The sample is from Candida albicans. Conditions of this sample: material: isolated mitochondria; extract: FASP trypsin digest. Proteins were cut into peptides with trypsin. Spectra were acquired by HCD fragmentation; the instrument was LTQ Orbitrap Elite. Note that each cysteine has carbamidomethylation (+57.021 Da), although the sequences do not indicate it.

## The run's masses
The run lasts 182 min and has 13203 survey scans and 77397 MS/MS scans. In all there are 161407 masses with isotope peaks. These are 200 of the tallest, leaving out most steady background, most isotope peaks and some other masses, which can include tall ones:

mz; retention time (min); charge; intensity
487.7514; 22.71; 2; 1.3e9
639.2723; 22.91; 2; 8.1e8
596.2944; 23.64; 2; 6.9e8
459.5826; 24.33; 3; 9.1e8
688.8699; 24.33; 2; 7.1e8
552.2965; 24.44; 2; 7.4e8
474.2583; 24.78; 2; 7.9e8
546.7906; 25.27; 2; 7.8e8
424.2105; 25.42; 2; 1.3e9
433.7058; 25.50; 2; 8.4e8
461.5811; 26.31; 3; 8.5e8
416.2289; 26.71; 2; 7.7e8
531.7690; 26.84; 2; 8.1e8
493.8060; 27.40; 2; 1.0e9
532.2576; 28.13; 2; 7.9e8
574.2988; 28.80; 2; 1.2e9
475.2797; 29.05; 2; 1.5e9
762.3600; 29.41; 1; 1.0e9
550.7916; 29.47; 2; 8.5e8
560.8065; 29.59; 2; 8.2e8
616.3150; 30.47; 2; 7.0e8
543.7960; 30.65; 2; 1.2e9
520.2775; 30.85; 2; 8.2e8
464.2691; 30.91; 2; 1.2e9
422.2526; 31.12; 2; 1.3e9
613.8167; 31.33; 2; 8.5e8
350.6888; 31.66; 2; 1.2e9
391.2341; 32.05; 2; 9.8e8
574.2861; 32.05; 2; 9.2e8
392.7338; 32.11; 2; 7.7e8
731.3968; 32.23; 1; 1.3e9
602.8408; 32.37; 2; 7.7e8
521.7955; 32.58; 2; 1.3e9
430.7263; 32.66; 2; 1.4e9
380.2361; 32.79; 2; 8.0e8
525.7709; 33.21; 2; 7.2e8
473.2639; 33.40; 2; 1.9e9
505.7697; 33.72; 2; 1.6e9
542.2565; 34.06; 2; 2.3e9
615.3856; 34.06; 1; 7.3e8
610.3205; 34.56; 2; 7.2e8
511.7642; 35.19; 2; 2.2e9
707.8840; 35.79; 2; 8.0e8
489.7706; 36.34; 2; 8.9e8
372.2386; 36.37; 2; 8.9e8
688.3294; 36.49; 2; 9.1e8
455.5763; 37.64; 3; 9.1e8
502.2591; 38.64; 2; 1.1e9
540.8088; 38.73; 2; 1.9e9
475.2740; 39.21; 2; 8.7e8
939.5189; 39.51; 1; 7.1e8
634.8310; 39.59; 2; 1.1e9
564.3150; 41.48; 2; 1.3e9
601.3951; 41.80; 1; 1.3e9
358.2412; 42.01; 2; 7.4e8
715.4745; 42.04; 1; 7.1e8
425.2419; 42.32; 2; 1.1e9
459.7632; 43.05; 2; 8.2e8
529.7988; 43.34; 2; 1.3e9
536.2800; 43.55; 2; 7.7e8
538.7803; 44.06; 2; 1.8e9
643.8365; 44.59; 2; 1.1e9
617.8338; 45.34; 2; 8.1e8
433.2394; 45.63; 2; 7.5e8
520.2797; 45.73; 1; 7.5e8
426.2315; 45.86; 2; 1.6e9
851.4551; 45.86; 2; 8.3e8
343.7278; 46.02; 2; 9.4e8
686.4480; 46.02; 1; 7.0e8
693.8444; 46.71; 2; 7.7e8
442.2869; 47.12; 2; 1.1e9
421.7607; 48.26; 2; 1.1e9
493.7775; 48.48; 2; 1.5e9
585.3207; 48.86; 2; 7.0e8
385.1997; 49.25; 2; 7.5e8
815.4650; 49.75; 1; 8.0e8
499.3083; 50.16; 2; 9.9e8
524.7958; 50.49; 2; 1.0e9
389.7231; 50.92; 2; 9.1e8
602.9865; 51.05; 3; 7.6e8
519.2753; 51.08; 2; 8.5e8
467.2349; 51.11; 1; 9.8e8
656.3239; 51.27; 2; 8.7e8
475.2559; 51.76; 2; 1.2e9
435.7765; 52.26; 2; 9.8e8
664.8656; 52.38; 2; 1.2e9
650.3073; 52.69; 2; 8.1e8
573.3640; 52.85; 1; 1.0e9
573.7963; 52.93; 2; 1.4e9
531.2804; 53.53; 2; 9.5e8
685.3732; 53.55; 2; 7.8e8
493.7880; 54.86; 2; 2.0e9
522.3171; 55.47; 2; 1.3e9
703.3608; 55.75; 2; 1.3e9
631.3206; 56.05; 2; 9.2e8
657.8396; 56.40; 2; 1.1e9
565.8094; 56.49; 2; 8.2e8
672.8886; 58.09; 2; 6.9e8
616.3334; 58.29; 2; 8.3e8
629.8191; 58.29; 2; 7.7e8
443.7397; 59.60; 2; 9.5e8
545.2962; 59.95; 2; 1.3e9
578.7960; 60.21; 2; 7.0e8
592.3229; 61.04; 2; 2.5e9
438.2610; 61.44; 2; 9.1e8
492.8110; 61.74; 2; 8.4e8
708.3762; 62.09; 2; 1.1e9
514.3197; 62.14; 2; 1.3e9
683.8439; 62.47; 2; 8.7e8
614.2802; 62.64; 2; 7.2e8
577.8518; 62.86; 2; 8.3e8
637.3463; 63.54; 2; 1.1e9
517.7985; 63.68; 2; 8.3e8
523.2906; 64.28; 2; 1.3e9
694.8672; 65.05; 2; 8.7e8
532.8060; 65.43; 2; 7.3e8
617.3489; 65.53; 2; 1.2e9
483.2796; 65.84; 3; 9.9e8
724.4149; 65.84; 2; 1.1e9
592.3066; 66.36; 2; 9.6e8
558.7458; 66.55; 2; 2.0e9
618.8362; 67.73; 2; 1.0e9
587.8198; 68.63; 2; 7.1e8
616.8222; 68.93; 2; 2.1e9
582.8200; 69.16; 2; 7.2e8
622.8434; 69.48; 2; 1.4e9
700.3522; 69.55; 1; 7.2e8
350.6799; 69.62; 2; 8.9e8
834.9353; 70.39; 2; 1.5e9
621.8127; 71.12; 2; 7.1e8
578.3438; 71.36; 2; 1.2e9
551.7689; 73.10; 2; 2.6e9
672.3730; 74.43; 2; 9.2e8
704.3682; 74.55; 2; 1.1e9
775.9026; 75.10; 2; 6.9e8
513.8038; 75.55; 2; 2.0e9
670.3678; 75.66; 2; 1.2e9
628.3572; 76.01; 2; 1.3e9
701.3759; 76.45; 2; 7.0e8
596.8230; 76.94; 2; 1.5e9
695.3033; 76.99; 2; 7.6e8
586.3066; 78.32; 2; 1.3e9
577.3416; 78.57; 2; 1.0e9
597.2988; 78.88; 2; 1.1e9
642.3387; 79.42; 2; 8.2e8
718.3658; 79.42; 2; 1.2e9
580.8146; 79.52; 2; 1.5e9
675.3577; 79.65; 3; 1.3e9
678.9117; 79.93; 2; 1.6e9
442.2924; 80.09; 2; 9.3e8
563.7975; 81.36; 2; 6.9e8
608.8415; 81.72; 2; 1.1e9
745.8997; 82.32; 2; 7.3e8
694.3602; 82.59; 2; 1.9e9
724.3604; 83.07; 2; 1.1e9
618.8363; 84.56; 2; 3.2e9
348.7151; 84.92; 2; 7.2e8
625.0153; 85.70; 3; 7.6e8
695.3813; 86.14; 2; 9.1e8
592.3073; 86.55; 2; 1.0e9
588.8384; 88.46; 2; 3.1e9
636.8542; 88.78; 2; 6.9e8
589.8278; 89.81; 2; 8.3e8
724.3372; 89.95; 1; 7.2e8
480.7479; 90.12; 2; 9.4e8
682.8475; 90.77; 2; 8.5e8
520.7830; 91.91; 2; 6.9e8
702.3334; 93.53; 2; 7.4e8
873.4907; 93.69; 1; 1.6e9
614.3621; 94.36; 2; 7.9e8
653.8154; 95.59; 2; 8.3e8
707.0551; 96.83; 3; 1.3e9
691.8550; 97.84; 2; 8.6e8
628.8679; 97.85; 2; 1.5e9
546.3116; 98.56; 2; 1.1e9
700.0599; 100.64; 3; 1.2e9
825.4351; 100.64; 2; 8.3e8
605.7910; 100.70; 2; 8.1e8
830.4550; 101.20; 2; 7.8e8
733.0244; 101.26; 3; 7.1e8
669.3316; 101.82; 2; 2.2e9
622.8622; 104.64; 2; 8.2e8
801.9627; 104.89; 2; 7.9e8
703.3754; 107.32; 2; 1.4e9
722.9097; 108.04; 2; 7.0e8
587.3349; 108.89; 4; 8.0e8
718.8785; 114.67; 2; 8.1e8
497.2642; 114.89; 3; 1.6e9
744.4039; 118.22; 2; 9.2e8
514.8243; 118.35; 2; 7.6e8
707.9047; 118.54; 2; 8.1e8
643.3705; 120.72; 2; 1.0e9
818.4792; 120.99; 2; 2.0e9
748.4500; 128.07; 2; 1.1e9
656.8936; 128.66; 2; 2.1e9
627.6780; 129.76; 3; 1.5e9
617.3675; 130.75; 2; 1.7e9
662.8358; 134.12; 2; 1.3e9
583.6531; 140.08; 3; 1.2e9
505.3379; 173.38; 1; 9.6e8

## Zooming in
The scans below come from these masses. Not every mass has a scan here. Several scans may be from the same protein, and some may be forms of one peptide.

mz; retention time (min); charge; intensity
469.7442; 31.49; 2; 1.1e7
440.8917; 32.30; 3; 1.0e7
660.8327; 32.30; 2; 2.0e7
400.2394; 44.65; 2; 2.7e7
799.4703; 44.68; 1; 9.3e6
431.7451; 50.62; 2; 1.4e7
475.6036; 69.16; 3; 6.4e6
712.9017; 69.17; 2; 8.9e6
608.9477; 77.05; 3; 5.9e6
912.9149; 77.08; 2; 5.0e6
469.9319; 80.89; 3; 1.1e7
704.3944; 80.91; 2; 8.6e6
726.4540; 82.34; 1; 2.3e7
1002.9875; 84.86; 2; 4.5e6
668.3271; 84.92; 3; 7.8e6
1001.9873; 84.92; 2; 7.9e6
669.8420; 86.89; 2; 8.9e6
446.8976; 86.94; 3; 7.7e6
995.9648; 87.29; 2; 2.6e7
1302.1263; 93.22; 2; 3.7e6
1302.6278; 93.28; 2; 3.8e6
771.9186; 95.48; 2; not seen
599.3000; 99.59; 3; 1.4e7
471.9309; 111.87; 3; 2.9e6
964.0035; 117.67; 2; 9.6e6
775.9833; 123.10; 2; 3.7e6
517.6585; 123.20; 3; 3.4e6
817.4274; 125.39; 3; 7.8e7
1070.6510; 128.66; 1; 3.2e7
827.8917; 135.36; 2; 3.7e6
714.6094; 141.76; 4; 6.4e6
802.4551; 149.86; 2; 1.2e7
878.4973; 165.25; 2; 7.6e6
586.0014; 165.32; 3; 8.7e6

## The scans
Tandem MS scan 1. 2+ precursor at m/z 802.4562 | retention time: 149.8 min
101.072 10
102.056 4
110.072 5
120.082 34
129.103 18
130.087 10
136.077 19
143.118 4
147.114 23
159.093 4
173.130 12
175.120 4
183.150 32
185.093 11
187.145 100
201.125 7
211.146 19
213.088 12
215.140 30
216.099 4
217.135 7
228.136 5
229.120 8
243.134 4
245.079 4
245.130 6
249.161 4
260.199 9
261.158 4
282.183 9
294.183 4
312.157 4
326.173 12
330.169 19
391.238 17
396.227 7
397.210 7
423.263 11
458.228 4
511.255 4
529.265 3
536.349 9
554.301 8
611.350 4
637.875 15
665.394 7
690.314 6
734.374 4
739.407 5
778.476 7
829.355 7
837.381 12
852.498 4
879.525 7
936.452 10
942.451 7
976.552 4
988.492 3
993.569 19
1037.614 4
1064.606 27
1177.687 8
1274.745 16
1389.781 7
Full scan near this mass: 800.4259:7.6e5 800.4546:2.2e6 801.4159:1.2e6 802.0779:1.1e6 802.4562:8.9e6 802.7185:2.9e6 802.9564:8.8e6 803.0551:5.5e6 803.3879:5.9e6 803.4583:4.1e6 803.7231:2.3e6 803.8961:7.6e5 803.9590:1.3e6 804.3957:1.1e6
Call: TLDPLANTLELYIK [secure, 99%]
Peak identities: 187.145 -> a2, 183.150 -> internal-PL-CO, 215.140 -> b2, 1064.606 -> y9, 147.114 -> y1, 136.077 -> immonium Y, 211.146 -> internal-PL, 330.169 -> b3, 993.569 -> y8, 129.103 -> y1-H2O, 1274.745 -> y11, 637.875 -> y11^2, 326.173 -> internal-LDP, 213.088 -> internal-DP, 185.093 -> internal-DP-CO, 423.263 -> y3, 130.087 -> y1-NH3, 536.349 -> y4, 260.199 -> y2, 282.183 -> internal-PLA, 1177.687 -> y10, 229.120 -> internal-LD, 665.394 -> y5, 1389.781 -> y12, 201.125 -> internal-LD-CO, 778.476 -> y6, 397.210 -> internal-DPLA, 879.525 -> y7, 396.227 -> internal-PLAN, 102.056 -> immonium E, 458.228 -> internal-NTLE, 611.350 -> b6, 216.099 -> internal-NT, 243.134 -> internal-LE, 312.157 -> b3-H2O
Probable second peptide in the scan: KDDSPFFVLNSDVICDYPFK (3+, m/z 802.72): 294.183 -> y2, 391.238 -> y3, 554.301 -> y4, 690.314 -> b6, 837.381 -> b7, 936.452 -> b8, 942.451 -> y7

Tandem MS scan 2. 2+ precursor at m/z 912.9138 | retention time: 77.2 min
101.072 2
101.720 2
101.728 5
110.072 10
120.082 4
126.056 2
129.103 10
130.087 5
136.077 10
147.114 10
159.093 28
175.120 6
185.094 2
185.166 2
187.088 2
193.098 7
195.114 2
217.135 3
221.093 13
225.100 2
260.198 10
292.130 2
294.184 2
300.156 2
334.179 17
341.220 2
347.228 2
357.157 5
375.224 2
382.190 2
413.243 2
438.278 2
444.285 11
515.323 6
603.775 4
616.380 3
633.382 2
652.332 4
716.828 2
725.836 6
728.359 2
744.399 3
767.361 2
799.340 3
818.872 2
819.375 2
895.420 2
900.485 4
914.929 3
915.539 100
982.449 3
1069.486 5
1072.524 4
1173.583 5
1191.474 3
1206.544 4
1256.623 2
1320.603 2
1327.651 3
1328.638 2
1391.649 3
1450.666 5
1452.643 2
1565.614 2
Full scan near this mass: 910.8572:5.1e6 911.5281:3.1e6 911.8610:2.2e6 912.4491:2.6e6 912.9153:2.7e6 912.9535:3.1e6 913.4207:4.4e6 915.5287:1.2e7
Call: STWPFHSSQDYNDLK [secure, 99%]
Peak identities: 159.093 -> immonium W, 260.198 -> y2, 147.114 -> y1, 129.103 -> y1-H2O, 136.077 -> immonium Y, 110.072 -> immonium H, 725.836 -> y12^2, 1450.666 -> y12, 1069.486 -> y9, 130.087 -> y1-NH3, 357.157 -> b3-H2O, 603.775 -> y10^2, 1206.544 -> y10, 652.332 -> y5, 120.082 -> immonium F, 982.449 -> y8, 895.420 -> y7, 716.828 -> y12-H2O^2, 382.190 -> internal-PFH, 819.375 -> y13^2+i, 818.872 -> y13^2, 101.072 -> immonium Q, 767.361 -> y6, 375.224 -> y3

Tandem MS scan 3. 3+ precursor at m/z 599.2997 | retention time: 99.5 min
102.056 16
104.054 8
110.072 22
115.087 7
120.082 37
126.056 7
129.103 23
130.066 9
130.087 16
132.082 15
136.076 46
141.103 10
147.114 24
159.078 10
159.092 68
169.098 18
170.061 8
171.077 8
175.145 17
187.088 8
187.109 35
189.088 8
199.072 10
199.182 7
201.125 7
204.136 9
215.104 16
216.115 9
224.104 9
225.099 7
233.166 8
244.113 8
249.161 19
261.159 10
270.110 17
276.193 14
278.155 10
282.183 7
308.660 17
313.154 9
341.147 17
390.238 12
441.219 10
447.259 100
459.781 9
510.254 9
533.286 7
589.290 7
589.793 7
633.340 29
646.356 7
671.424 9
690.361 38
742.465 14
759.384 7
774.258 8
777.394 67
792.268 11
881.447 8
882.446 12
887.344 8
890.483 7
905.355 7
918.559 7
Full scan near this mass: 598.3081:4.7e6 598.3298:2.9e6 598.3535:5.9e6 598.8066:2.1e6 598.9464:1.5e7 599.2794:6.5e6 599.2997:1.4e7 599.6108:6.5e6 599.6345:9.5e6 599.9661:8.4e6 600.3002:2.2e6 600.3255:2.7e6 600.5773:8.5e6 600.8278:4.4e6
Call: ESAAFLASHNVIDYMK [probable, 90%]
Peak identities: 136.076 -> immonium Y, 120.082 -> immonium F, 147.114 -> y1, 129.103 -> y1-H2O, 110.072 -> immonium H, 270.110 -> b3-H2O, 341.147 -> b4-H2O, 130.087 -> y1-NH3, 102.056 -> a1, 882.446 -> y7, 441.219 -> y3, 199.072 -> b2-H2O, 278.155 -> y2, 510.254 -> y8^2, 189.088 -> a2, 104.054 -> immonium M, 589.793 -> y10^2+i, 589.290 -> y10^2

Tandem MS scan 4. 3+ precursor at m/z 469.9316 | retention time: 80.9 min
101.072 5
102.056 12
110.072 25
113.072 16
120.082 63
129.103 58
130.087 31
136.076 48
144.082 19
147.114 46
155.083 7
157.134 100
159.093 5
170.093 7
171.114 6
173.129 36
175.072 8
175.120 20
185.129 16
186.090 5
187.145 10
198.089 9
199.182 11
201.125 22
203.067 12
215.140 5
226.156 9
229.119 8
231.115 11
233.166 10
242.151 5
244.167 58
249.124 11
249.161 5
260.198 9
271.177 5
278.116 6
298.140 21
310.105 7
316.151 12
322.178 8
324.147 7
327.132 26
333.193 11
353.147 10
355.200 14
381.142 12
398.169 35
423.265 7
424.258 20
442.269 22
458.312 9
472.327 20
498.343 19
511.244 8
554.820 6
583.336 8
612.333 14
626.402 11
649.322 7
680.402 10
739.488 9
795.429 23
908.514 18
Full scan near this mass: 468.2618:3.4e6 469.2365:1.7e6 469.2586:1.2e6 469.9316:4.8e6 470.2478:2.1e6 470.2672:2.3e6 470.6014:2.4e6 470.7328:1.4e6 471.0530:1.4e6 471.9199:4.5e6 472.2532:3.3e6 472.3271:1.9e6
Call: AIDSLIDKEYLK [secure, 99%]
Peak identities: 157.134 -> a2, 129.103 -> y1-H2O, 136.076 -> immonium Y, 147.114 -> y1, 130.087 -> y1-NH3, 795.429 -> y6, 298.140 -> internal-IDS-H2O, 908.514 -> y7, 185.129 -> b2, 612.333 -> y10^2, 102.056 -> immonium E, 316.151 -> internal-IDS, 680.402 -> y5, 260.198 -> y2, 423.265 -> y3, 554.820 -> y9^2

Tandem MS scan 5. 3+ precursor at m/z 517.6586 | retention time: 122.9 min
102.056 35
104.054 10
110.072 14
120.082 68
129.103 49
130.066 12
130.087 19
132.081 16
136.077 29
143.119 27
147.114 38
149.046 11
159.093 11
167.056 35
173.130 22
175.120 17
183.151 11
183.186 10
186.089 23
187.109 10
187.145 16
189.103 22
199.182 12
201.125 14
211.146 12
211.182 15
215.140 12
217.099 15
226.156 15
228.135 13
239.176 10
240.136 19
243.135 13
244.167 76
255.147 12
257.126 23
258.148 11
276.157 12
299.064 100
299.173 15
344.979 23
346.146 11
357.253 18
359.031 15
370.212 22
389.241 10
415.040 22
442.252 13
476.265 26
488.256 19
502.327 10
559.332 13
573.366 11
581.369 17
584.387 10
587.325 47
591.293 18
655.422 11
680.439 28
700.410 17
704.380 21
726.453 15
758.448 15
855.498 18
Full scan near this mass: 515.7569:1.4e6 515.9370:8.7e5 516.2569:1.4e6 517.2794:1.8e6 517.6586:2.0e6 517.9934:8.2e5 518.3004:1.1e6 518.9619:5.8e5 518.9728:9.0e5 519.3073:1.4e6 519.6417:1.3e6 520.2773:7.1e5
Call: KPLLEVLNAALIEK [probable, 90%]
Peak identities: 129.103 -> y1-H2O, 147.114 -> y1, 102.056 -> immonium E, 680.439 -> b6, 130.087 -> y1-NH3, 581.369 -> b5, 226.156 -> b2, 758.448 -> y7, 276.157 -> y2, 258.148 -> y2-H2O, 573.366 -> y5, 389.241 -> y3, 502.327 -> y4

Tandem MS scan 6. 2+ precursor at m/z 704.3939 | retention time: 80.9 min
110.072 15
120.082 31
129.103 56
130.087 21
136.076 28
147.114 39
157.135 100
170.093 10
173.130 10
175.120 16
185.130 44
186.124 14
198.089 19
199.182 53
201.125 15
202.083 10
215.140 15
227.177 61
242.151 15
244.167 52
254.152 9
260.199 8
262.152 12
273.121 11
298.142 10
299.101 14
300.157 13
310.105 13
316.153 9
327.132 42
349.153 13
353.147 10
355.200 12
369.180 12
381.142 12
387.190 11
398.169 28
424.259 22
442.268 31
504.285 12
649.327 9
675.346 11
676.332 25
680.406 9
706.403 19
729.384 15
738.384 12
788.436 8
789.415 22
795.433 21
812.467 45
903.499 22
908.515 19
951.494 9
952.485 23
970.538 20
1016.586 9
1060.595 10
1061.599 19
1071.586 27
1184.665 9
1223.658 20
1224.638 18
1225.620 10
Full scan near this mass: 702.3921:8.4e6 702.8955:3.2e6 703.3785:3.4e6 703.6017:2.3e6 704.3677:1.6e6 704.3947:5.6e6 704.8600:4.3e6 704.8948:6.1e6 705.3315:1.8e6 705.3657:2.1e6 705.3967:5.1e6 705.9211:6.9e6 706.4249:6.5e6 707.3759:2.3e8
The same neutral mass as scan 4, in a different charge state and at about the same time. Recurring here: scan 4's b2, y1, y2, y5, y6 and y7.
Call: AIDSLIDKEYLK [secure, 99%]
Peak identities: 157.135 -> a2, 129.103 -> y1-H2O, 185.130 -> b2, 147.114 -> y1, 136.076 -> immonium Y, 795.433 -> y6, 130.087 -> y1-NH3, 1223.658 -> y10, 908.515 -> y7, 300.157 -> b3, 369.180 -> b4-H2O, 387.190 -> b4, 298.142 -> internal-IDS-H2O, 680.406 -> y5, 316.153 -> internal-IDS, 260.199 -> y2

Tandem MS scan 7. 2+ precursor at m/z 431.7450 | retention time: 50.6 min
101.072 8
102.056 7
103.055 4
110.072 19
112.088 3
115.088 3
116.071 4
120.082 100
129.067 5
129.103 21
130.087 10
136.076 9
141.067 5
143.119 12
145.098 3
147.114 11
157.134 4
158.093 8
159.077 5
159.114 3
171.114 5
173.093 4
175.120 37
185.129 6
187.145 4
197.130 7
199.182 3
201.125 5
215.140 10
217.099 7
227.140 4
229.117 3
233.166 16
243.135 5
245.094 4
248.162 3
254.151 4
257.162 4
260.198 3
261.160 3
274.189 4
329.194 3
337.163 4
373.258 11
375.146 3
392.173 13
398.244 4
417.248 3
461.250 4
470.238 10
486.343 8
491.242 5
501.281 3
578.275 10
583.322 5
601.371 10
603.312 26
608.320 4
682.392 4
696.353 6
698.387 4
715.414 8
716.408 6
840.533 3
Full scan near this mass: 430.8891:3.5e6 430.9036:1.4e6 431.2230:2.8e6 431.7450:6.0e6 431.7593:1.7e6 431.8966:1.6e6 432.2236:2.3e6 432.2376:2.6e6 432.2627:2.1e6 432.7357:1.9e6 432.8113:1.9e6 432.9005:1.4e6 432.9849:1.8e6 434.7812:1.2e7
Call: FNDIVVR [secure, 99%]
Peak identities: 120.082 -> immonium F, 175.120 -> y1, 373.258 -> y3, 601.371 -> y5, 715.414 -> y6, 158.093 -> y1-NH3, 486.343 -> y4, 274.189 -> y2, 698.387 -> y6-NH3, 245.094 -> b2-NH3, 257.162 -> y2-NH3, 112.088 -> immonium R-NH3

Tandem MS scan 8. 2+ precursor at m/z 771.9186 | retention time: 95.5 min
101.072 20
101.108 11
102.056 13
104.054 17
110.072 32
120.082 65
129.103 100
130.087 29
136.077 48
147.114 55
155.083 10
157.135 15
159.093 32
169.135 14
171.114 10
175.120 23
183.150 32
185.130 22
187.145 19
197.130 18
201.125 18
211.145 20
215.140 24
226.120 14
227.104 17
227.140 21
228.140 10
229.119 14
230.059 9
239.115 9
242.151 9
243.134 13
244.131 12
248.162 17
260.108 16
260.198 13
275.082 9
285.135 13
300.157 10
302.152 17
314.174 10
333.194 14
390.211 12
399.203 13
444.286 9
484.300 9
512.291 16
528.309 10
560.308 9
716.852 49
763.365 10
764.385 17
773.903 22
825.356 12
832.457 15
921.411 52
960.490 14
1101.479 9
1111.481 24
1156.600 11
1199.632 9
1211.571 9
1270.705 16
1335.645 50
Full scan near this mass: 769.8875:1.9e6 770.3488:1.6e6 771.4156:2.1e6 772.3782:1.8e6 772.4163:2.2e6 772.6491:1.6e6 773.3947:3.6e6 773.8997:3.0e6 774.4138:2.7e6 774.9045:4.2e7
Call: KDVYDVNTLSFIK selected as M+1 [favoured, 65%] / another sequence or form [outside chance, 35%]
Peak identities: 129.103 -> y1-H2O, 120.082 -> immonium F, 147.114 -> y1, 136.077 -> immonium Y, 130.087 -> y1-NH3, 227.104 -> b2-NH3, 226.120 -> b2-H2O, 260.198 -> y2, 244.131 -> b2, 101.108 -> a1, 1199.632 -> y10

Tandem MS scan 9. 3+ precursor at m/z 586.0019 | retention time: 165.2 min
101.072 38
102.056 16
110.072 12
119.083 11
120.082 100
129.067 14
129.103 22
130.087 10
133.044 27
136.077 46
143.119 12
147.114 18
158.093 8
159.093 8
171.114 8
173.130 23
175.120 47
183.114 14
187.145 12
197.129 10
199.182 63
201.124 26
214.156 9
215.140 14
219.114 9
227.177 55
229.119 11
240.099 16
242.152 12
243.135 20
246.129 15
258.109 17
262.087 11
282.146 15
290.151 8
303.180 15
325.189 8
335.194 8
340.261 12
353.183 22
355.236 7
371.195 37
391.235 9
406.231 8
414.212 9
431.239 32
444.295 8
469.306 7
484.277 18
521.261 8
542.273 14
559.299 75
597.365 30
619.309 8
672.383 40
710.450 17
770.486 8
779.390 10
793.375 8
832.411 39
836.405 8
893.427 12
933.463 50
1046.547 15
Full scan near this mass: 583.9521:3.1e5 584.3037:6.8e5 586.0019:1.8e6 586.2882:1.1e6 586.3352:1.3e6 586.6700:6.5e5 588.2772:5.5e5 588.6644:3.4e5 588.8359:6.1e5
Call: LLIEQILTCIQQQR [secure, 99%]
Peak identities: 559.299 -> y4, 199.182 -> a2, 227.177 -> b2, 933.463 -> y7, 175.120 -> y1, 672.383 -> y5, 832.411 -> y6, 101.072 -> immonium Q, 371.195 -> internal-IEQ, 431.239 -> y3, 597.365 -> b5, 133.044 -> immonium C(cam), 353.183 -> internal-IEQ-H2O, 243.135 -> internal-IE, 484.277 -> internal-LIEQ, 258.109 -> internal-EQ, 710.450 -> b6, 102.056 -> immonium E, 240.099 -> internal-EQ-H2O, 1046.547 -> y8, 303.180 -> y2, 542.273 -> y4-NH3, 215.140 -> internal-LT, 242.152 -> internal-QI, 340.261 -> b3, 187.145 -> internal-LT-CO, 262.087 -> internal-TC, 197.129 -> internal-LT-H2O, 214.156 -> internal-QI-CO, 414.212 -> y3-NH3, 158.093 -> y1-NH3, 469.306 -> b4, 355.236 -> internal-QIL

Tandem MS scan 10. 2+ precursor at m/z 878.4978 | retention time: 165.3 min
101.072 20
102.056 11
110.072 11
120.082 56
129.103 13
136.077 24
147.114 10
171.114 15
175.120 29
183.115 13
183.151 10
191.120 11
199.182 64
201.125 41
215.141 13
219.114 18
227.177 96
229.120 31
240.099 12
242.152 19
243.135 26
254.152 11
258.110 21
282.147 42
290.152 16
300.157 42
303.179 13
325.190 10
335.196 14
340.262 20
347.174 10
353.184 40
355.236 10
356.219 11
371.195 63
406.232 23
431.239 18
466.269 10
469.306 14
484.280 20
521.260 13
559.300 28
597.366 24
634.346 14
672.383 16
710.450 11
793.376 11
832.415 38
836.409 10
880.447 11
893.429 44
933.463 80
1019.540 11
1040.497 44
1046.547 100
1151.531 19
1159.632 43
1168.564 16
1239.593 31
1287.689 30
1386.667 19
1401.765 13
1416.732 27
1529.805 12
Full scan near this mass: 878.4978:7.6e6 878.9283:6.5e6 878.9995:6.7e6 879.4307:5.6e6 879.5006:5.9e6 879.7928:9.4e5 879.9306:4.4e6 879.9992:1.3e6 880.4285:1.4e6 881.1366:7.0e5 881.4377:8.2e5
Same neutral mass as scan 9, in a different charge state and at about the same time. Shared peaks include that scan's y1, y2, y3, y4, y5, y6, y7 and y8.
Call: LLIEQILTCIQQQR [secure, 99%]
Peak identities: 1046.547 -> y8, 227.177 -> b2, 933.463 -> y7, 199.182 -> a2, 371.195 -> internal-IEQ, 1159.632 -> y9, 353.184 -> internal-IEQ-H2O, 832.415 -> y6, 1287.689 -> y10, 175.120 -> y1, 559.300 -> y4, 1416.732 -> y11, 243.135 -> internal-IE, 597.366 -> b5, 258.110 -> internal-EQ, 101.072 -> immonium Q, 484.280 -> internal-LIEQ, 340.262 -> b3, 242.152 -> internal-QI, 431.239 -> y3, 672.383 -> y5, 469.306 -> b4, 303.179 -> y2, 215.141 -> internal-LT, 240.099 -> internal-EQ-H2O, 102.056 -> immonium E, 710.450 -> b6, 356.219 -> internal-LIE, 355.236 -> internal-QIL

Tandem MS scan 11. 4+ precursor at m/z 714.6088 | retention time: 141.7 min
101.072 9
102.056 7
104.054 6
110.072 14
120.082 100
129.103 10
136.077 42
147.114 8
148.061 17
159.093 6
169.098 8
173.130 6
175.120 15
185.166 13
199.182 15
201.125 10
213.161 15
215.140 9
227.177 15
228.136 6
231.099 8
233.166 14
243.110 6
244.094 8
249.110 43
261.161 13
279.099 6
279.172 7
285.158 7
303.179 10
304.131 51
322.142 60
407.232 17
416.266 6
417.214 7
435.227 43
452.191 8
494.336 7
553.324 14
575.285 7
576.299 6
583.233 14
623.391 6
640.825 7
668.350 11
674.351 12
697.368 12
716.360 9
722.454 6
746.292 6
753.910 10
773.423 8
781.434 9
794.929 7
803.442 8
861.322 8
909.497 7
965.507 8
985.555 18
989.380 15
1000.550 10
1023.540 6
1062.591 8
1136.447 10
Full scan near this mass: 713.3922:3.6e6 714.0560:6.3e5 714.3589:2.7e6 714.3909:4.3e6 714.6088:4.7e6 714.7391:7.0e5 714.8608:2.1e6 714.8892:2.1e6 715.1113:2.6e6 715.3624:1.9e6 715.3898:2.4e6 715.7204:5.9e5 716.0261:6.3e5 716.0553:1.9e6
Call: HANEMYDQFLVLLEQNQIDHIQR selected as M+1 [secure, 99%]
Peak identities: 120.082 -> immonium F, 136.077 -> immonium Y, 989.380 -> b8, 175.120 -> y1, 553.324 -> y4, 583.233 -> b5, 110.072 -> immonium H, 697.368 -> y11^2, 668.350 -> y5, 303.179 -> y2, 1136.447 -> b9, 753.910 -> y12^2, 101.072 -> immonium Q, 781.434 -> y6, 452.191 -> b4, 803.442 -> y13^2, 861.322 -> b7, 909.497 -> y7, 102.056 -> immonium E, 640.825 -> y10^2, 794.929 -> y13-NH3^2, 746.292 -> b6, 1023.540 -> y8, 576.299 -> y9^2, 104.054 -> immonium M, 416.266 -> y3

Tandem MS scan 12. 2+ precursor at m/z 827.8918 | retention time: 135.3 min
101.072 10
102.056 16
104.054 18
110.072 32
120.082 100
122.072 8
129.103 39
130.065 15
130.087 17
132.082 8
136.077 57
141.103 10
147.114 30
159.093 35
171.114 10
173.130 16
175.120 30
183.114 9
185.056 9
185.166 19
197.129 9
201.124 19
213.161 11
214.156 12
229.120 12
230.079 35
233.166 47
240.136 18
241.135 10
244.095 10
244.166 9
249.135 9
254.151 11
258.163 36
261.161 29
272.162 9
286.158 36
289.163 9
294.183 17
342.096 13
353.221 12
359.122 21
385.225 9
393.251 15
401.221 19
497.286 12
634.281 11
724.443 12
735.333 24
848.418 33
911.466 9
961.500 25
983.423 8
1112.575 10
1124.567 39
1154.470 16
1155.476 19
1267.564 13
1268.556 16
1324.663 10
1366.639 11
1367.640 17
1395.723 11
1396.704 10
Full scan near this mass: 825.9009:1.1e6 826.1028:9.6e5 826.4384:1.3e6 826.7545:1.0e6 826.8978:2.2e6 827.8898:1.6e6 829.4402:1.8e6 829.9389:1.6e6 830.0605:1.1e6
Call: DNEMNADNLMIVFK selected as M+1 [favoured, 65%] / another sequence or form [outside chance, 35%]
Peak identities: 120.082 -> immonium F, 129.103 -> y1-H2O, 230.079 -> b2, 147.114 -> y1, 359.122 -> b3, 104.054 -> immonium M, 130.087 -> y1-NH3, 294.183 -> y2, 102.056 -> immonium E, 393.251 -> y3, 342.096 -> b3-NH3

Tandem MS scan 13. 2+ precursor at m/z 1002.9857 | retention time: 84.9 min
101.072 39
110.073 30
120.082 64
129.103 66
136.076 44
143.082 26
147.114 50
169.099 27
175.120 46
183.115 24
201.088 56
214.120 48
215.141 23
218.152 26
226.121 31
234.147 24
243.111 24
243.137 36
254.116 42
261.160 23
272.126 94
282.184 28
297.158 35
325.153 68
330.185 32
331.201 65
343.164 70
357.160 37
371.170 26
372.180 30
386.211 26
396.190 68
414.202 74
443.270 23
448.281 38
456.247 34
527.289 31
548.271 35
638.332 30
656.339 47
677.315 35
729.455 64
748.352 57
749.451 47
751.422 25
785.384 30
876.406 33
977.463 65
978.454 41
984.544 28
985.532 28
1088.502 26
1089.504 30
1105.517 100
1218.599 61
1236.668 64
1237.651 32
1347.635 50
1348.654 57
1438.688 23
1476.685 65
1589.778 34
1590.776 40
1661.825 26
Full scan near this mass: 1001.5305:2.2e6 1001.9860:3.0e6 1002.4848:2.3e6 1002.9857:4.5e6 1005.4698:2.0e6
Call: EAAAALEEIQTQAENSEAK selected as M+2 [secure, 99%]
Peak identities: 1105.517 -> y10, 272.126 -> b3, 414.202 -> b5, 343.164 -> b4, 325.153 -> b4-H2O, 396.190 -> b5-H2O, 129.103 -> y1-H2O, 977.463 -> y9, 1476.685 -> y13, 1218.599 -> y11, 748.352 -> y7, 201.088 -> b2, 147.114 -> y1, 1347.635 -> y12, 214.120 -> internal-AAA, 254.116 -> b3-H2O, 1590.776 -> y14+i, 101.072 -> immonium Q, 243.137 -> internal-LE, 677.315 -> y6, 548.271 -> y5, 1589.778 -> y14, 876.406 -> y8, 527.289 -> b6, 372.180 -> internal-LEE, 1089.504 -> y10-NH3+i, 1088.502 -> y10-NH3, 218.152 -> y2, 143.082 -> internal-AA, 215.141 -> internal-LE-CO, 1438.688 -> b14-NH3

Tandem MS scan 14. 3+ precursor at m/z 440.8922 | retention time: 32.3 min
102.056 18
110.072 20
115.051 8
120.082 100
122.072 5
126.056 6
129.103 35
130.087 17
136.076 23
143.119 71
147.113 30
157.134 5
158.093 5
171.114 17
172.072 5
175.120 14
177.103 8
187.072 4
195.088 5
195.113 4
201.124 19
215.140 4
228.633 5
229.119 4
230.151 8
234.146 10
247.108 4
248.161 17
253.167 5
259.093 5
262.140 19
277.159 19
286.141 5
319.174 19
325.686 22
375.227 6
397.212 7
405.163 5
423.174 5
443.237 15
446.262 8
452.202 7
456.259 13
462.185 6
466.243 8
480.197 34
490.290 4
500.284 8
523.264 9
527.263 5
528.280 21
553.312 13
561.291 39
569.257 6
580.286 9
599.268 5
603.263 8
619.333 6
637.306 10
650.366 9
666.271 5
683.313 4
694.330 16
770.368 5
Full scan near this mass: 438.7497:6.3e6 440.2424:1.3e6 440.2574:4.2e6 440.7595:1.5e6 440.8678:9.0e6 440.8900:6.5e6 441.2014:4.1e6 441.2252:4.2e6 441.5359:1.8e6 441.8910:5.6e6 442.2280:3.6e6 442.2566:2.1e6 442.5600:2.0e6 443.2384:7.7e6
Call: TKEEDVEEITK [probable, 90%]
Peak identities: 129.103 -> y1-H2O, 147.113 -> y1, 102.056 -> immonium E, 248.161 -> y2, 130.087 -> y1-NH3, 230.151 -> b2, 603.263 -> b5, 619.333 -> y5, 490.290 -> y4
Probable second peptide in the scan: HGGGGGGFGGGGFGSR (3+, m/z 440.87): 175.120 -> y1, 195.088 -> b2, 319.174 -> y3, 423.174 -> b6, 466.243 -> y4, 480.197 -> b7, 523.264 -> y5, 580.286 -> y6, 637.306 -> y7, 694.330 -> y8

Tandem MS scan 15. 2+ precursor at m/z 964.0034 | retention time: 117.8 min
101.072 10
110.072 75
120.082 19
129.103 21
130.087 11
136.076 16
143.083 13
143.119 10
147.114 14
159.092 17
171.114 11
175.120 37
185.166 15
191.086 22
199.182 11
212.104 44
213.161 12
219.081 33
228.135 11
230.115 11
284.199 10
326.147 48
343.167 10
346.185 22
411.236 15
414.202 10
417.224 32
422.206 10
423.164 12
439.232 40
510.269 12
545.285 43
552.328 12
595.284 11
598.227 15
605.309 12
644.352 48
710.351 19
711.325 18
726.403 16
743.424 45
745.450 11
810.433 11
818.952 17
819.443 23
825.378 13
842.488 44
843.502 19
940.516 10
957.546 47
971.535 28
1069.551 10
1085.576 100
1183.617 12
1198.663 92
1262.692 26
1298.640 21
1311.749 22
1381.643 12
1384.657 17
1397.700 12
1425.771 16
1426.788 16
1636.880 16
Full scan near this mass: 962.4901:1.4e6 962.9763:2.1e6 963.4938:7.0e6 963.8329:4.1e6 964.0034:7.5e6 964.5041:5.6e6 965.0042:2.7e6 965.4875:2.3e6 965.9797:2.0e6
Call: SMAPNNLLNEVVVQAGNR selected as M+1 [secure, 99%]
Peak identities: 1085.576 -> y10, 1198.663 -> y11, 326.147 -> internal-PNN, 644.352 -> y6, 743.424 -> y7, 842.488 -> y8, 212.104 -> internal-PN, 545.285 -> y5, 439.232 -> internal-PNNL, 175.120 -> y1, 219.081 -> b2, 417.224 -> y4, 971.535 -> y9, 191.086 -> a2, 346.185 -> y3, 1311.749 -> y12, 711.325 -> b7-NH3, 818.952 -> y15^2, 1636.880 -> y15, 598.227 -> b6-NH3, 810.433 -> y15-NH3^2, 228.135 -> internal-NL, 101.072 -> immonium Q

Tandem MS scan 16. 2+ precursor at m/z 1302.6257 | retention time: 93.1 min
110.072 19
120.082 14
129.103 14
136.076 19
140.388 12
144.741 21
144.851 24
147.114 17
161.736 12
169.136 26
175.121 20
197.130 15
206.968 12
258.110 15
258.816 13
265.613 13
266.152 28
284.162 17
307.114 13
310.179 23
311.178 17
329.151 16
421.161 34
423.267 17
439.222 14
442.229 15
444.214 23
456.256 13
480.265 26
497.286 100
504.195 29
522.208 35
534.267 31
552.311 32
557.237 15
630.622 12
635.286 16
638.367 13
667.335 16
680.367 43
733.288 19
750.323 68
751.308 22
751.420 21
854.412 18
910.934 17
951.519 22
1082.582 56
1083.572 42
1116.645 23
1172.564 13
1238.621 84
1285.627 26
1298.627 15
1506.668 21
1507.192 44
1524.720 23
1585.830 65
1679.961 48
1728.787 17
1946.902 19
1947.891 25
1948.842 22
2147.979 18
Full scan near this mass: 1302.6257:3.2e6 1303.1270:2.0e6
Call: GTTPVSISNNSDNNSYSLAGAEIYK selected as M+2 [uncertain, 40%] / GTTPVSISN[+0.9840]NSDNNSYSLAGAEIYK selected as M+1 [outside chance, 25%] / GTTPVSISNN[+0.9840]SDNNSYSLAGAEIYK selected as M+1 [outside chance, 10%] / GTTPVSISNNSDN[+0.9840]NSYSLAGAEIYK selected as M+1 [outside chance, 10%] / another sequence or form [outside chance, 15%]
Peak identities, taking the likeliest candidate: 680.367 -> y6, 552.311 -> y4, 1947.891 -> y18+i, 310.179 -> y2, 951.519 -> y9, 751.420 -> y7, 136.076 -> immonium Y, 1946.902 -> y18, 1728.787 -> y16-NH3, 423.267 -> y3, 147.114 -> y1, 1298.627 -> y12-NH3, 129.103 -> y1-H2O, 456.256 -> b5, 638.367 -> b7-H2O

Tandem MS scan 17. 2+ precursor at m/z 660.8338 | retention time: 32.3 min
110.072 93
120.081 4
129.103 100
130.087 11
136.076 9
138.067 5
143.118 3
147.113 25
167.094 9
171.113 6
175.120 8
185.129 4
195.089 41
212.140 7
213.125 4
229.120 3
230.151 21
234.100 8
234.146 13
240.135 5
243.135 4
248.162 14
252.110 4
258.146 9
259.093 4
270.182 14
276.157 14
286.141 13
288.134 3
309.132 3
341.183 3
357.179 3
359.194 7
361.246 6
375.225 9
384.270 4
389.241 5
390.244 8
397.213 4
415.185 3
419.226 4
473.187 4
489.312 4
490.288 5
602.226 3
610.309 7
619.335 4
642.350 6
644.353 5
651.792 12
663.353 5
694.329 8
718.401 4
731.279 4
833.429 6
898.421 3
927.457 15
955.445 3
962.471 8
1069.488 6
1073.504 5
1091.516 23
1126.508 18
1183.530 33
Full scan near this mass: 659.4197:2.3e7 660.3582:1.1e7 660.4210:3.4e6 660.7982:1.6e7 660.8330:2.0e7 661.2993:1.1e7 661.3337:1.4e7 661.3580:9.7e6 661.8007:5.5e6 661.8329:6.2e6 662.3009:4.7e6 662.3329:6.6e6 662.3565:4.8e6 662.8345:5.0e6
Same neutral mass as scan 14, at another charge and at about the same time. Shared peaks include that scan's b2, y1, y2, y4 and y5.
Call: TKEEDVEEITK [secure, 99%]
Peak identities: 129.103 -> y1-H2O, 147.113 -> y1, 1091.516 -> y9, 230.151 -> b2, 248.162 -> y2, 130.087 -> y1-NH3, 962.471 -> y8, 212.140 -> b2-H2O, 359.194 -> b3, 610.309 -> y10^2, 361.246 -> y3, 833.429 -> y7, 490.288 -> y4, 1073.504 -> b9, 213.125 -> b2-NH3, 619.335 -> y5, 718.401 -> y6, 473.187 -> internal-EEDV, 341.183 -> b3-H2O

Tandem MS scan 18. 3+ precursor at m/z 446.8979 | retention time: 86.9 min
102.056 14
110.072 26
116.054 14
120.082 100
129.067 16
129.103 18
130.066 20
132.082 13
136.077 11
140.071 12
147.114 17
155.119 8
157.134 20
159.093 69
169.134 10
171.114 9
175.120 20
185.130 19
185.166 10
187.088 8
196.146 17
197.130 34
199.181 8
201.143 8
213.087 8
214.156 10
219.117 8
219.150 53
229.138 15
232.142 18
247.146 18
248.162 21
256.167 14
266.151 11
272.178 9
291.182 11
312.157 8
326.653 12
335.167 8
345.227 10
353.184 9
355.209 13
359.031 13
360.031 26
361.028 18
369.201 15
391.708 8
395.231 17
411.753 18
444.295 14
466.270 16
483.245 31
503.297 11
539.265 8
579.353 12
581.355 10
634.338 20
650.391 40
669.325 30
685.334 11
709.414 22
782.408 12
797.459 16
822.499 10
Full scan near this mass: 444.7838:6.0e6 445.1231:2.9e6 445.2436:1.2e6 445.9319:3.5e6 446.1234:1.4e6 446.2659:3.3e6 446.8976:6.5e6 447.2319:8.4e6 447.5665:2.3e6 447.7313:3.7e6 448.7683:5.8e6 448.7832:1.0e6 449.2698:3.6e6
Call: QIEWLWNHGR [secure, 99%]
Peak identities: 159.093 -> immonium W, 483.245 -> y4, 669.325 -> y5, 110.072 -> immonium H, 175.120 -> y1, 232.142 -> y2, 369.201 -> y3, 102.056 -> immonium E, 326.653 -> y5-NH3^2, 782.408 -> y6, 214.156 -> a2, 353.184 -> b3-H2O, 539.265 -> b4-H2O, 335.167 -> y5^2, 391.708 -> y6^2
Probable second peptide in the scan: ETVALLGAHVLGR (3+, m/z 445.93): 345.227 -> y3, 444.295 -> y4, 581.355 -> y5, 709.414 -> y7, 822.499 -> y8

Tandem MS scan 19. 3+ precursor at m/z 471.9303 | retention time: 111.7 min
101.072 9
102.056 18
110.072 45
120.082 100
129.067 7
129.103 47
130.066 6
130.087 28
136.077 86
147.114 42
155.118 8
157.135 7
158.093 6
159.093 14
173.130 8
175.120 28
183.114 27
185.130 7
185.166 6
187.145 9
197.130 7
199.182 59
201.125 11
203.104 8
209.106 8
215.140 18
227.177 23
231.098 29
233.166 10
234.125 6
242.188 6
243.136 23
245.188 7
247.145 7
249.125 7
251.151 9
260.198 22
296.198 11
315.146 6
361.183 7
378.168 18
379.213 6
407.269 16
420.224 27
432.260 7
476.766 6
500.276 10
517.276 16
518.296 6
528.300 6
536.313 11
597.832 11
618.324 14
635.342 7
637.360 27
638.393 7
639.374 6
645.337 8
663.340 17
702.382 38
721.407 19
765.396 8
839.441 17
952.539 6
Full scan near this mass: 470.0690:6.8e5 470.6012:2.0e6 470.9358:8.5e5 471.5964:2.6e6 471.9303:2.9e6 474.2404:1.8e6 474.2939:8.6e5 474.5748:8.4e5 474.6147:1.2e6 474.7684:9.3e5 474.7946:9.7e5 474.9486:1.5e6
Call: KLEEYLTEFIK selected as M+1 [secure, 99%]
Peak identities: 120.082 -> immonium F, 136.077 -> immonium Y, 129.103 -> y1-H2O, 147.114 -> y1, 130.087 -> y1-NH3, 637.360 -> y5, 260.198 -> y2, 378.168 -> internal-TEF, 102.056 -> immonium E, 663.340 -> b5, 407.269 -> y3, 536.313 -> y4, 500.276 -> b4, 635.342 -> a5, 242.188 -> b2, 518.296 -> y4-H2O

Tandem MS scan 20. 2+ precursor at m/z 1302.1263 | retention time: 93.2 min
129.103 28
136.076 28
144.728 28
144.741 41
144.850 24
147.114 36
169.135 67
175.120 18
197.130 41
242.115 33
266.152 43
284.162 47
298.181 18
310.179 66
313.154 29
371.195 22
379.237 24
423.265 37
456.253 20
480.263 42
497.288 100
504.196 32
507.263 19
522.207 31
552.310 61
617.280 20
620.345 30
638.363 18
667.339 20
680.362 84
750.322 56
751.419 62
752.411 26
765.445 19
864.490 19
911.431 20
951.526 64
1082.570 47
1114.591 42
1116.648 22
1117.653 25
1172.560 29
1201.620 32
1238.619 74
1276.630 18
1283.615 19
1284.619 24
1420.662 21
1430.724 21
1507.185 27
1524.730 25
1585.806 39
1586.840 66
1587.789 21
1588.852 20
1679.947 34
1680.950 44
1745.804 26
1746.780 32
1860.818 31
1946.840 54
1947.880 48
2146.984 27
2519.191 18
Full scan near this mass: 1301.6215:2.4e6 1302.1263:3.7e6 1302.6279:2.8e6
Call: GTTPVSISN[+0.9840]NSDNNSYSLAGAEIYK [uncertain, 45%] / GTTPVSISNN[+0.9840]SDNNSYSLAGAEIYK [outside chance, 15%] / GTTPVSISNNSDN[+0.9840]NSYSLAGAEIYK [outside chance, 15%] / GTTPVSISNNSDNN[+0.9840]SYSLAGAEIYK [outside chance, 10%] / another sequence or form [outside chance, 15%]
Peak identities, taking the likeliest candidate: 680.362 -> y6, 310.179 -> y2, 951.526 -> y9, 751.419 -> y7, 552.310 -> y4, 1947.880 -> y18, 284.162 -> internal-PVS, 266.152 -> internal-PVS-H2O, 1114.591 -> y10, 423.265 -> y3, 147.114 -> y1, 242.115 -> b3-H2O, 1201.620 -> y11, 1860.818 -> y17, 1172.560 -> y22^2, 136.076 -> immonium Y, 129.103 -> y1-H2O, 1745.804 -> y16, 371.195 -> internal-GAEI, 456.253 -> b5, 864.490 -> y8, 638.363 -> b7-H2O, 298.181 -> internal-TPV

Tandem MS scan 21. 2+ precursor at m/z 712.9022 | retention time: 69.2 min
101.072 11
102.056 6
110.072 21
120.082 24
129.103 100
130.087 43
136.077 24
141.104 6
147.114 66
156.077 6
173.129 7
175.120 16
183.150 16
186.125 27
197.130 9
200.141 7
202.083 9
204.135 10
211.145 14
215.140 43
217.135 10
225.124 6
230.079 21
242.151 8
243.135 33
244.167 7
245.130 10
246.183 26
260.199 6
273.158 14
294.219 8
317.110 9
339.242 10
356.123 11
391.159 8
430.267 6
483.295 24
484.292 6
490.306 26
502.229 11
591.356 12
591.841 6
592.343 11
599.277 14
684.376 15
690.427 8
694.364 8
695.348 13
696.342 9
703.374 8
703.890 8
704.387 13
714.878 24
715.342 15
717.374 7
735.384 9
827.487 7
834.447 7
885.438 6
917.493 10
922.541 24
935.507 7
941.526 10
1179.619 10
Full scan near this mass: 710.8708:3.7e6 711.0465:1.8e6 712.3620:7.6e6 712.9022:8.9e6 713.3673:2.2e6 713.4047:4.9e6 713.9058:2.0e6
Call: ELLQNHVTPFVK [secure, 99%]
Peak identities: 129.103 -> y1-H2O, 147.114 -> y1, 130.087 -> y1-NH3, 215.140 -> a2, 243.135 -> b2, 246.183 -> y2, 490.306 -> y4, 120.082 -> immonium F, 110.072 -> immonium H, 704.387 -> precursor-NH3^2, 591.356 -> y5, 101.072 -> immonium Q, 1179.619 -> b10, 217.135 -> internal-PF-CO, 245.130 -> internal-PF, 917.493 -> b8-H2O, 941.526 -> y8, 735.384 -> b6, 242.151 -> internal-LQ, 703.890 -> precursor-H2O^2, 690.427 -> y6, 834.447 -> b7, 717.374 -> b6-H2O, 827.487 -> y7, 935.507 -> b8, 225.124 -> b2-H2O, 591.841 -> y10^2, 102.056 -> a1

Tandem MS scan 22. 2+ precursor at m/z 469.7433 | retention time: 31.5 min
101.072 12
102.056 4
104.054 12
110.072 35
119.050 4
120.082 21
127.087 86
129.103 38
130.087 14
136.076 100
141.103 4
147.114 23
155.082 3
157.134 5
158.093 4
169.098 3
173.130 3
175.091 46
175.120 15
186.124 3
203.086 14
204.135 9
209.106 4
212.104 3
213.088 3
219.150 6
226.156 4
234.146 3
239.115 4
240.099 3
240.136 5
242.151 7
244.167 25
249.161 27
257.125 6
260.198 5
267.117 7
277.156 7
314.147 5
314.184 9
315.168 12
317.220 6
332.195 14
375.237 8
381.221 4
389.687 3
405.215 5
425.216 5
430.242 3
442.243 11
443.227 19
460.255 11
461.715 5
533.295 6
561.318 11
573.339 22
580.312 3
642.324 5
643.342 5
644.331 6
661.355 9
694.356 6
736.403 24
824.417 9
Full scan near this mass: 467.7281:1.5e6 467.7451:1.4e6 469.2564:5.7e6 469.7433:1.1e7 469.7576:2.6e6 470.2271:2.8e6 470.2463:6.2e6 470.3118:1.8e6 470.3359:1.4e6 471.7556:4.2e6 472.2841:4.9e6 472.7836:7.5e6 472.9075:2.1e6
Call: AMYLQQGK [secure, 99%]
Peak identities: 136.076 -> immonium Y, 175.091 -> a2, 129.103 -> y1-H2O, 736.403 -> y6, 147.114 -> y1, 573.339 -> y5, 443.227 -> y4-NH3, 203.086 -> b2, 332.195 -> y3, 130.087 -> y1-NH3, 315.168 -> y3-NH3, 101.072 -> immonium Q, 104.054 -> immonium M, 442.243 -> y4-H2O, 460.255 -> y4, 204.135 -> y2, 314.184 -> y3-H2O, 405.215 -> internal-YLQ, 314.147 -> internal-QQG, 186.124 -> y2-H2O

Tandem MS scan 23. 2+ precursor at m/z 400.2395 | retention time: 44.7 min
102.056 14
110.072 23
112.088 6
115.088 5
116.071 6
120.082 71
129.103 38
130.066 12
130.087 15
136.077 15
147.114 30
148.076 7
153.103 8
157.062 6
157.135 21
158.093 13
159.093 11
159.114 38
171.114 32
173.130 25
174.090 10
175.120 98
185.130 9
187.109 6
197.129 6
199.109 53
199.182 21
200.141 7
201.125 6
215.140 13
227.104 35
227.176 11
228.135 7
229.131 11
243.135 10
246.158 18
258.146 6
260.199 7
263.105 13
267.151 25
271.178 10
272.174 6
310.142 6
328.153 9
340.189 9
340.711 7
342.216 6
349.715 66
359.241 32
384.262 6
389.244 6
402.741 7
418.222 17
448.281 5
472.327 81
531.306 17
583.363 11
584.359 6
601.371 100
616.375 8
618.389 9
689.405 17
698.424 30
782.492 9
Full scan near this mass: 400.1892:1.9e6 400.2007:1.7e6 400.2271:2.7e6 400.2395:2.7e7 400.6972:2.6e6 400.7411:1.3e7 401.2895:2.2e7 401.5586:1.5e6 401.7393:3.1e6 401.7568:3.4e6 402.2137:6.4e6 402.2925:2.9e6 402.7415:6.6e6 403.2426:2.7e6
Call: TPELLAR [secure, 99%]
Peak identities: 601.371 -> y5, 175.120 -> y1, 472.327 -> y4, 349.715 -> y6^2, 199.109 -> b2, 227.104 -> internal-PE, 171.114 -> a2, 359.241 -> y3, 698.424 -> y6, 199.182 -> internal-LL-CO, 157.135 -> internal-LA-CO, 246.158 -> y2, 102.056 -> immonium E, 158.093 -> y1-NH3, 215.140 -> internal-EL-CO, 227.176 -> internal-LL, 583.363 -> y5-H2O, 229.131 -> y2-NH3, 243.135 -> internal-EL, 328.153 -> b3, 185.130 -> internal-LA, 340.189 -> internal-PEL, 340.711 -> y6-H2O^2, 342.216 -> y3-NH3, 310.142 -> b3-H2O, 112.088 -> immonium R-NH3

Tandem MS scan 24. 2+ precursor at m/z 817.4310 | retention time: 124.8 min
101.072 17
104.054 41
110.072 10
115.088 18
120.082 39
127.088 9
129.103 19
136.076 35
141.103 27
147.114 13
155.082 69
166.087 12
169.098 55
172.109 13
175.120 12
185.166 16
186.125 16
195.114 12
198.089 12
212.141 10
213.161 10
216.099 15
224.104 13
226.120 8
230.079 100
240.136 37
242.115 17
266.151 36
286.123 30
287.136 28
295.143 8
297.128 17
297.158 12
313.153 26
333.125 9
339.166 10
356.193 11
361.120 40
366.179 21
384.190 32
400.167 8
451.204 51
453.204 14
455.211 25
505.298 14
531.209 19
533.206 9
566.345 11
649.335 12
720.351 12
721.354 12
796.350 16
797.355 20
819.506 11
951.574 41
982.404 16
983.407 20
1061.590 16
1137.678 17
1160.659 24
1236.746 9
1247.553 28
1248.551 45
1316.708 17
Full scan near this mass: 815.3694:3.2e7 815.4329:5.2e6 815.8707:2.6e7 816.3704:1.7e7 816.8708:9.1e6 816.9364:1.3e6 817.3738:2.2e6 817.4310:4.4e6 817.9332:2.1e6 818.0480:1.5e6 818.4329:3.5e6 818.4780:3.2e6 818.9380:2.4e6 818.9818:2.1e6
Call: DNMIVDTNLISSAIK [probable, 90%]
Peak identities: 230.079 -> b2, 104.054 -> immonium M, 361.120 -> b3, 1160.659 -> y11, 129.103 -> y1-H2O, 1061.590 -> y10, 505.298 -> y5, 147.114 -> y1, 333.125 -> a3

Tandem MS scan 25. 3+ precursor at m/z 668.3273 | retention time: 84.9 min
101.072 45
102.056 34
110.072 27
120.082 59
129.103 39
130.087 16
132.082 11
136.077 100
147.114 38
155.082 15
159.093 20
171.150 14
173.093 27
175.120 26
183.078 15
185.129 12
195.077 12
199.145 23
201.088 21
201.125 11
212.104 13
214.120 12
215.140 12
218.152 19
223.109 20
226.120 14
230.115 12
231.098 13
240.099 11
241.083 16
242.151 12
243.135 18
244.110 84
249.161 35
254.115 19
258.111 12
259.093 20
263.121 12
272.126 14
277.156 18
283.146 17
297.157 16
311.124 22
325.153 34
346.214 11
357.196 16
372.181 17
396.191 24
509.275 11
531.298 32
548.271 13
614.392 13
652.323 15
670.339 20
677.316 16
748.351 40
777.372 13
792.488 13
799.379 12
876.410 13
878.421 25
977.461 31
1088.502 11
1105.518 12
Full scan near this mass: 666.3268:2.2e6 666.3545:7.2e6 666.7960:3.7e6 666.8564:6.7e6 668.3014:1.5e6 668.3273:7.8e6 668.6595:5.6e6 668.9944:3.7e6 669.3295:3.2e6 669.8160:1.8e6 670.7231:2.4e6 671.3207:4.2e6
Call: EAAAALEEIQTQAENSEAK [secure, 99%]
Peak identities: 101.072 -> immonium Q, 748.351 -> y7, 129.103 -> y1-H2O, 147.114 -> y1, 102.056 -> a1, 325.153 -> b4-H2O, 977.461 -> y9, 173.093 -> a2, 396.191 -> b5-H2O, 201.088 -> b2, 218.152 -> y2, 254.115 -> b3-H2O, 372.181 -> internal-LEE, 130.087 -> y1-NH3, 677.316 -> y6, 183.078 -> b2-H2O, 272.126 -> b3, 548.271 -> y5, 876.410 -> y8, 1105.518 -> y10, 214.120 -> internal-AAA, 1088.502 -> y10-NH3, 201.125 -> y2-NH3, 509.275 -> b6-H2O

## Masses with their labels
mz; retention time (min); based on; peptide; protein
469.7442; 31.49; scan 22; AMYLQQGK; CDC53
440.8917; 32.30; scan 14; TKEEDVEEITK; CDC53
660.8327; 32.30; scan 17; TKEEDVEEITK; CDC53
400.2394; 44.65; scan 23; TPELLAR; CDC53
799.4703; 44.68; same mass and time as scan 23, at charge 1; TPELLAR; CDC53
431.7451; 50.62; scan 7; FNDIVVR; CDC53
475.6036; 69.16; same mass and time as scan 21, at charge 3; ELLQNHVTPFVK; CDC53
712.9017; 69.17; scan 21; ELLQNHVTPFVK; CDC53
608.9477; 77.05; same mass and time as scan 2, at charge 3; STWPFHSSQDYNDLK; CDC53
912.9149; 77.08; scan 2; STWPFHSSQDYNDLK; CDC53
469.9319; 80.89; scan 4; AIDSLIDKEYLK; CDC53
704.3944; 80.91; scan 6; AIDSLIDKEYLK; CDC53
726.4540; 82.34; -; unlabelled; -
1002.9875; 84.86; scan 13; EAAAALEEIQTQAENSEAK selected as M+2; CDC53
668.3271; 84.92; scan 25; EAAAALEEIQTQAENSEAK; CDC53
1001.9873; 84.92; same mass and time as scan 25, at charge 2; EAAAALEEIQTQAENSEAK; CDC53
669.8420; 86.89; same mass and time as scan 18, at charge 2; QIEWLWNHGR; CDC53
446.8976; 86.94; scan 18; QIEWLWNHGR; CDC53
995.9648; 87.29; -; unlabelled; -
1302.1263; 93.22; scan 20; GTTPVSISN[+0.9840]NSDNNSYSLAGAEIYK (uncertain); CDC53
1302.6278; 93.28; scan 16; GTTPVSISNNSDNNSYSLAGAEIYK selected as M+2 (uncertain); CDC53
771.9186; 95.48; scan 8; KDVYDVNTLSFIK selected as M+1 (uncertain); CDC53, if the peptide is right
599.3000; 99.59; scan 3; ESAAFLASHNVIDYMK; CDC53
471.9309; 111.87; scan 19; KLEEYLTEFIK selected as M+1; CDC53
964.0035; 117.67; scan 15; SMAPNNLLNEVVVQAGNR selected as M+1; CDC53
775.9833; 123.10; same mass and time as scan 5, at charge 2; KPLLEVLNAALIEK; CDC53
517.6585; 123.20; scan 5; KPLLEVLNAALIEK; CDC53
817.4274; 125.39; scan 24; DNMIVDTNLISSAIK; CDC53
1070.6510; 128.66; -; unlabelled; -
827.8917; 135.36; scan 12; DNEMNADNLMIVFK selected as M+1 (uncertain); CDC53, if the peptide is right
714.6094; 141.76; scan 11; HANEMYDQFLVLLEQNQIDHIQR selected as M+1; CDC53
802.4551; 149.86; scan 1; TLDPLANTLELYIK; CDC53
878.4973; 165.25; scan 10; LLIEQILTCIQQQR; CDC53
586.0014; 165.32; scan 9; LLIEQILTCIQQQR; CDC53

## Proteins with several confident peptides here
- Scans 1, 2, 3, 4, 5, 6, 7, 9, 10, 11, 13, 14, 15, 16, 17, 18, 19, 20, 21, 22, 23, 24 and 25: 18 peptides of Cullin (CDC53, Q5AJB7). These scans cover residues 57-92, 165-193, 232-247, 270-306, 317-330, 332-350, 370-376, 412-418, 528-542, 556-563, 566-575, 626-637, 670-680, 703-720 and 731-742 of its 752 residues. Scans 8 and 12 may belong here too.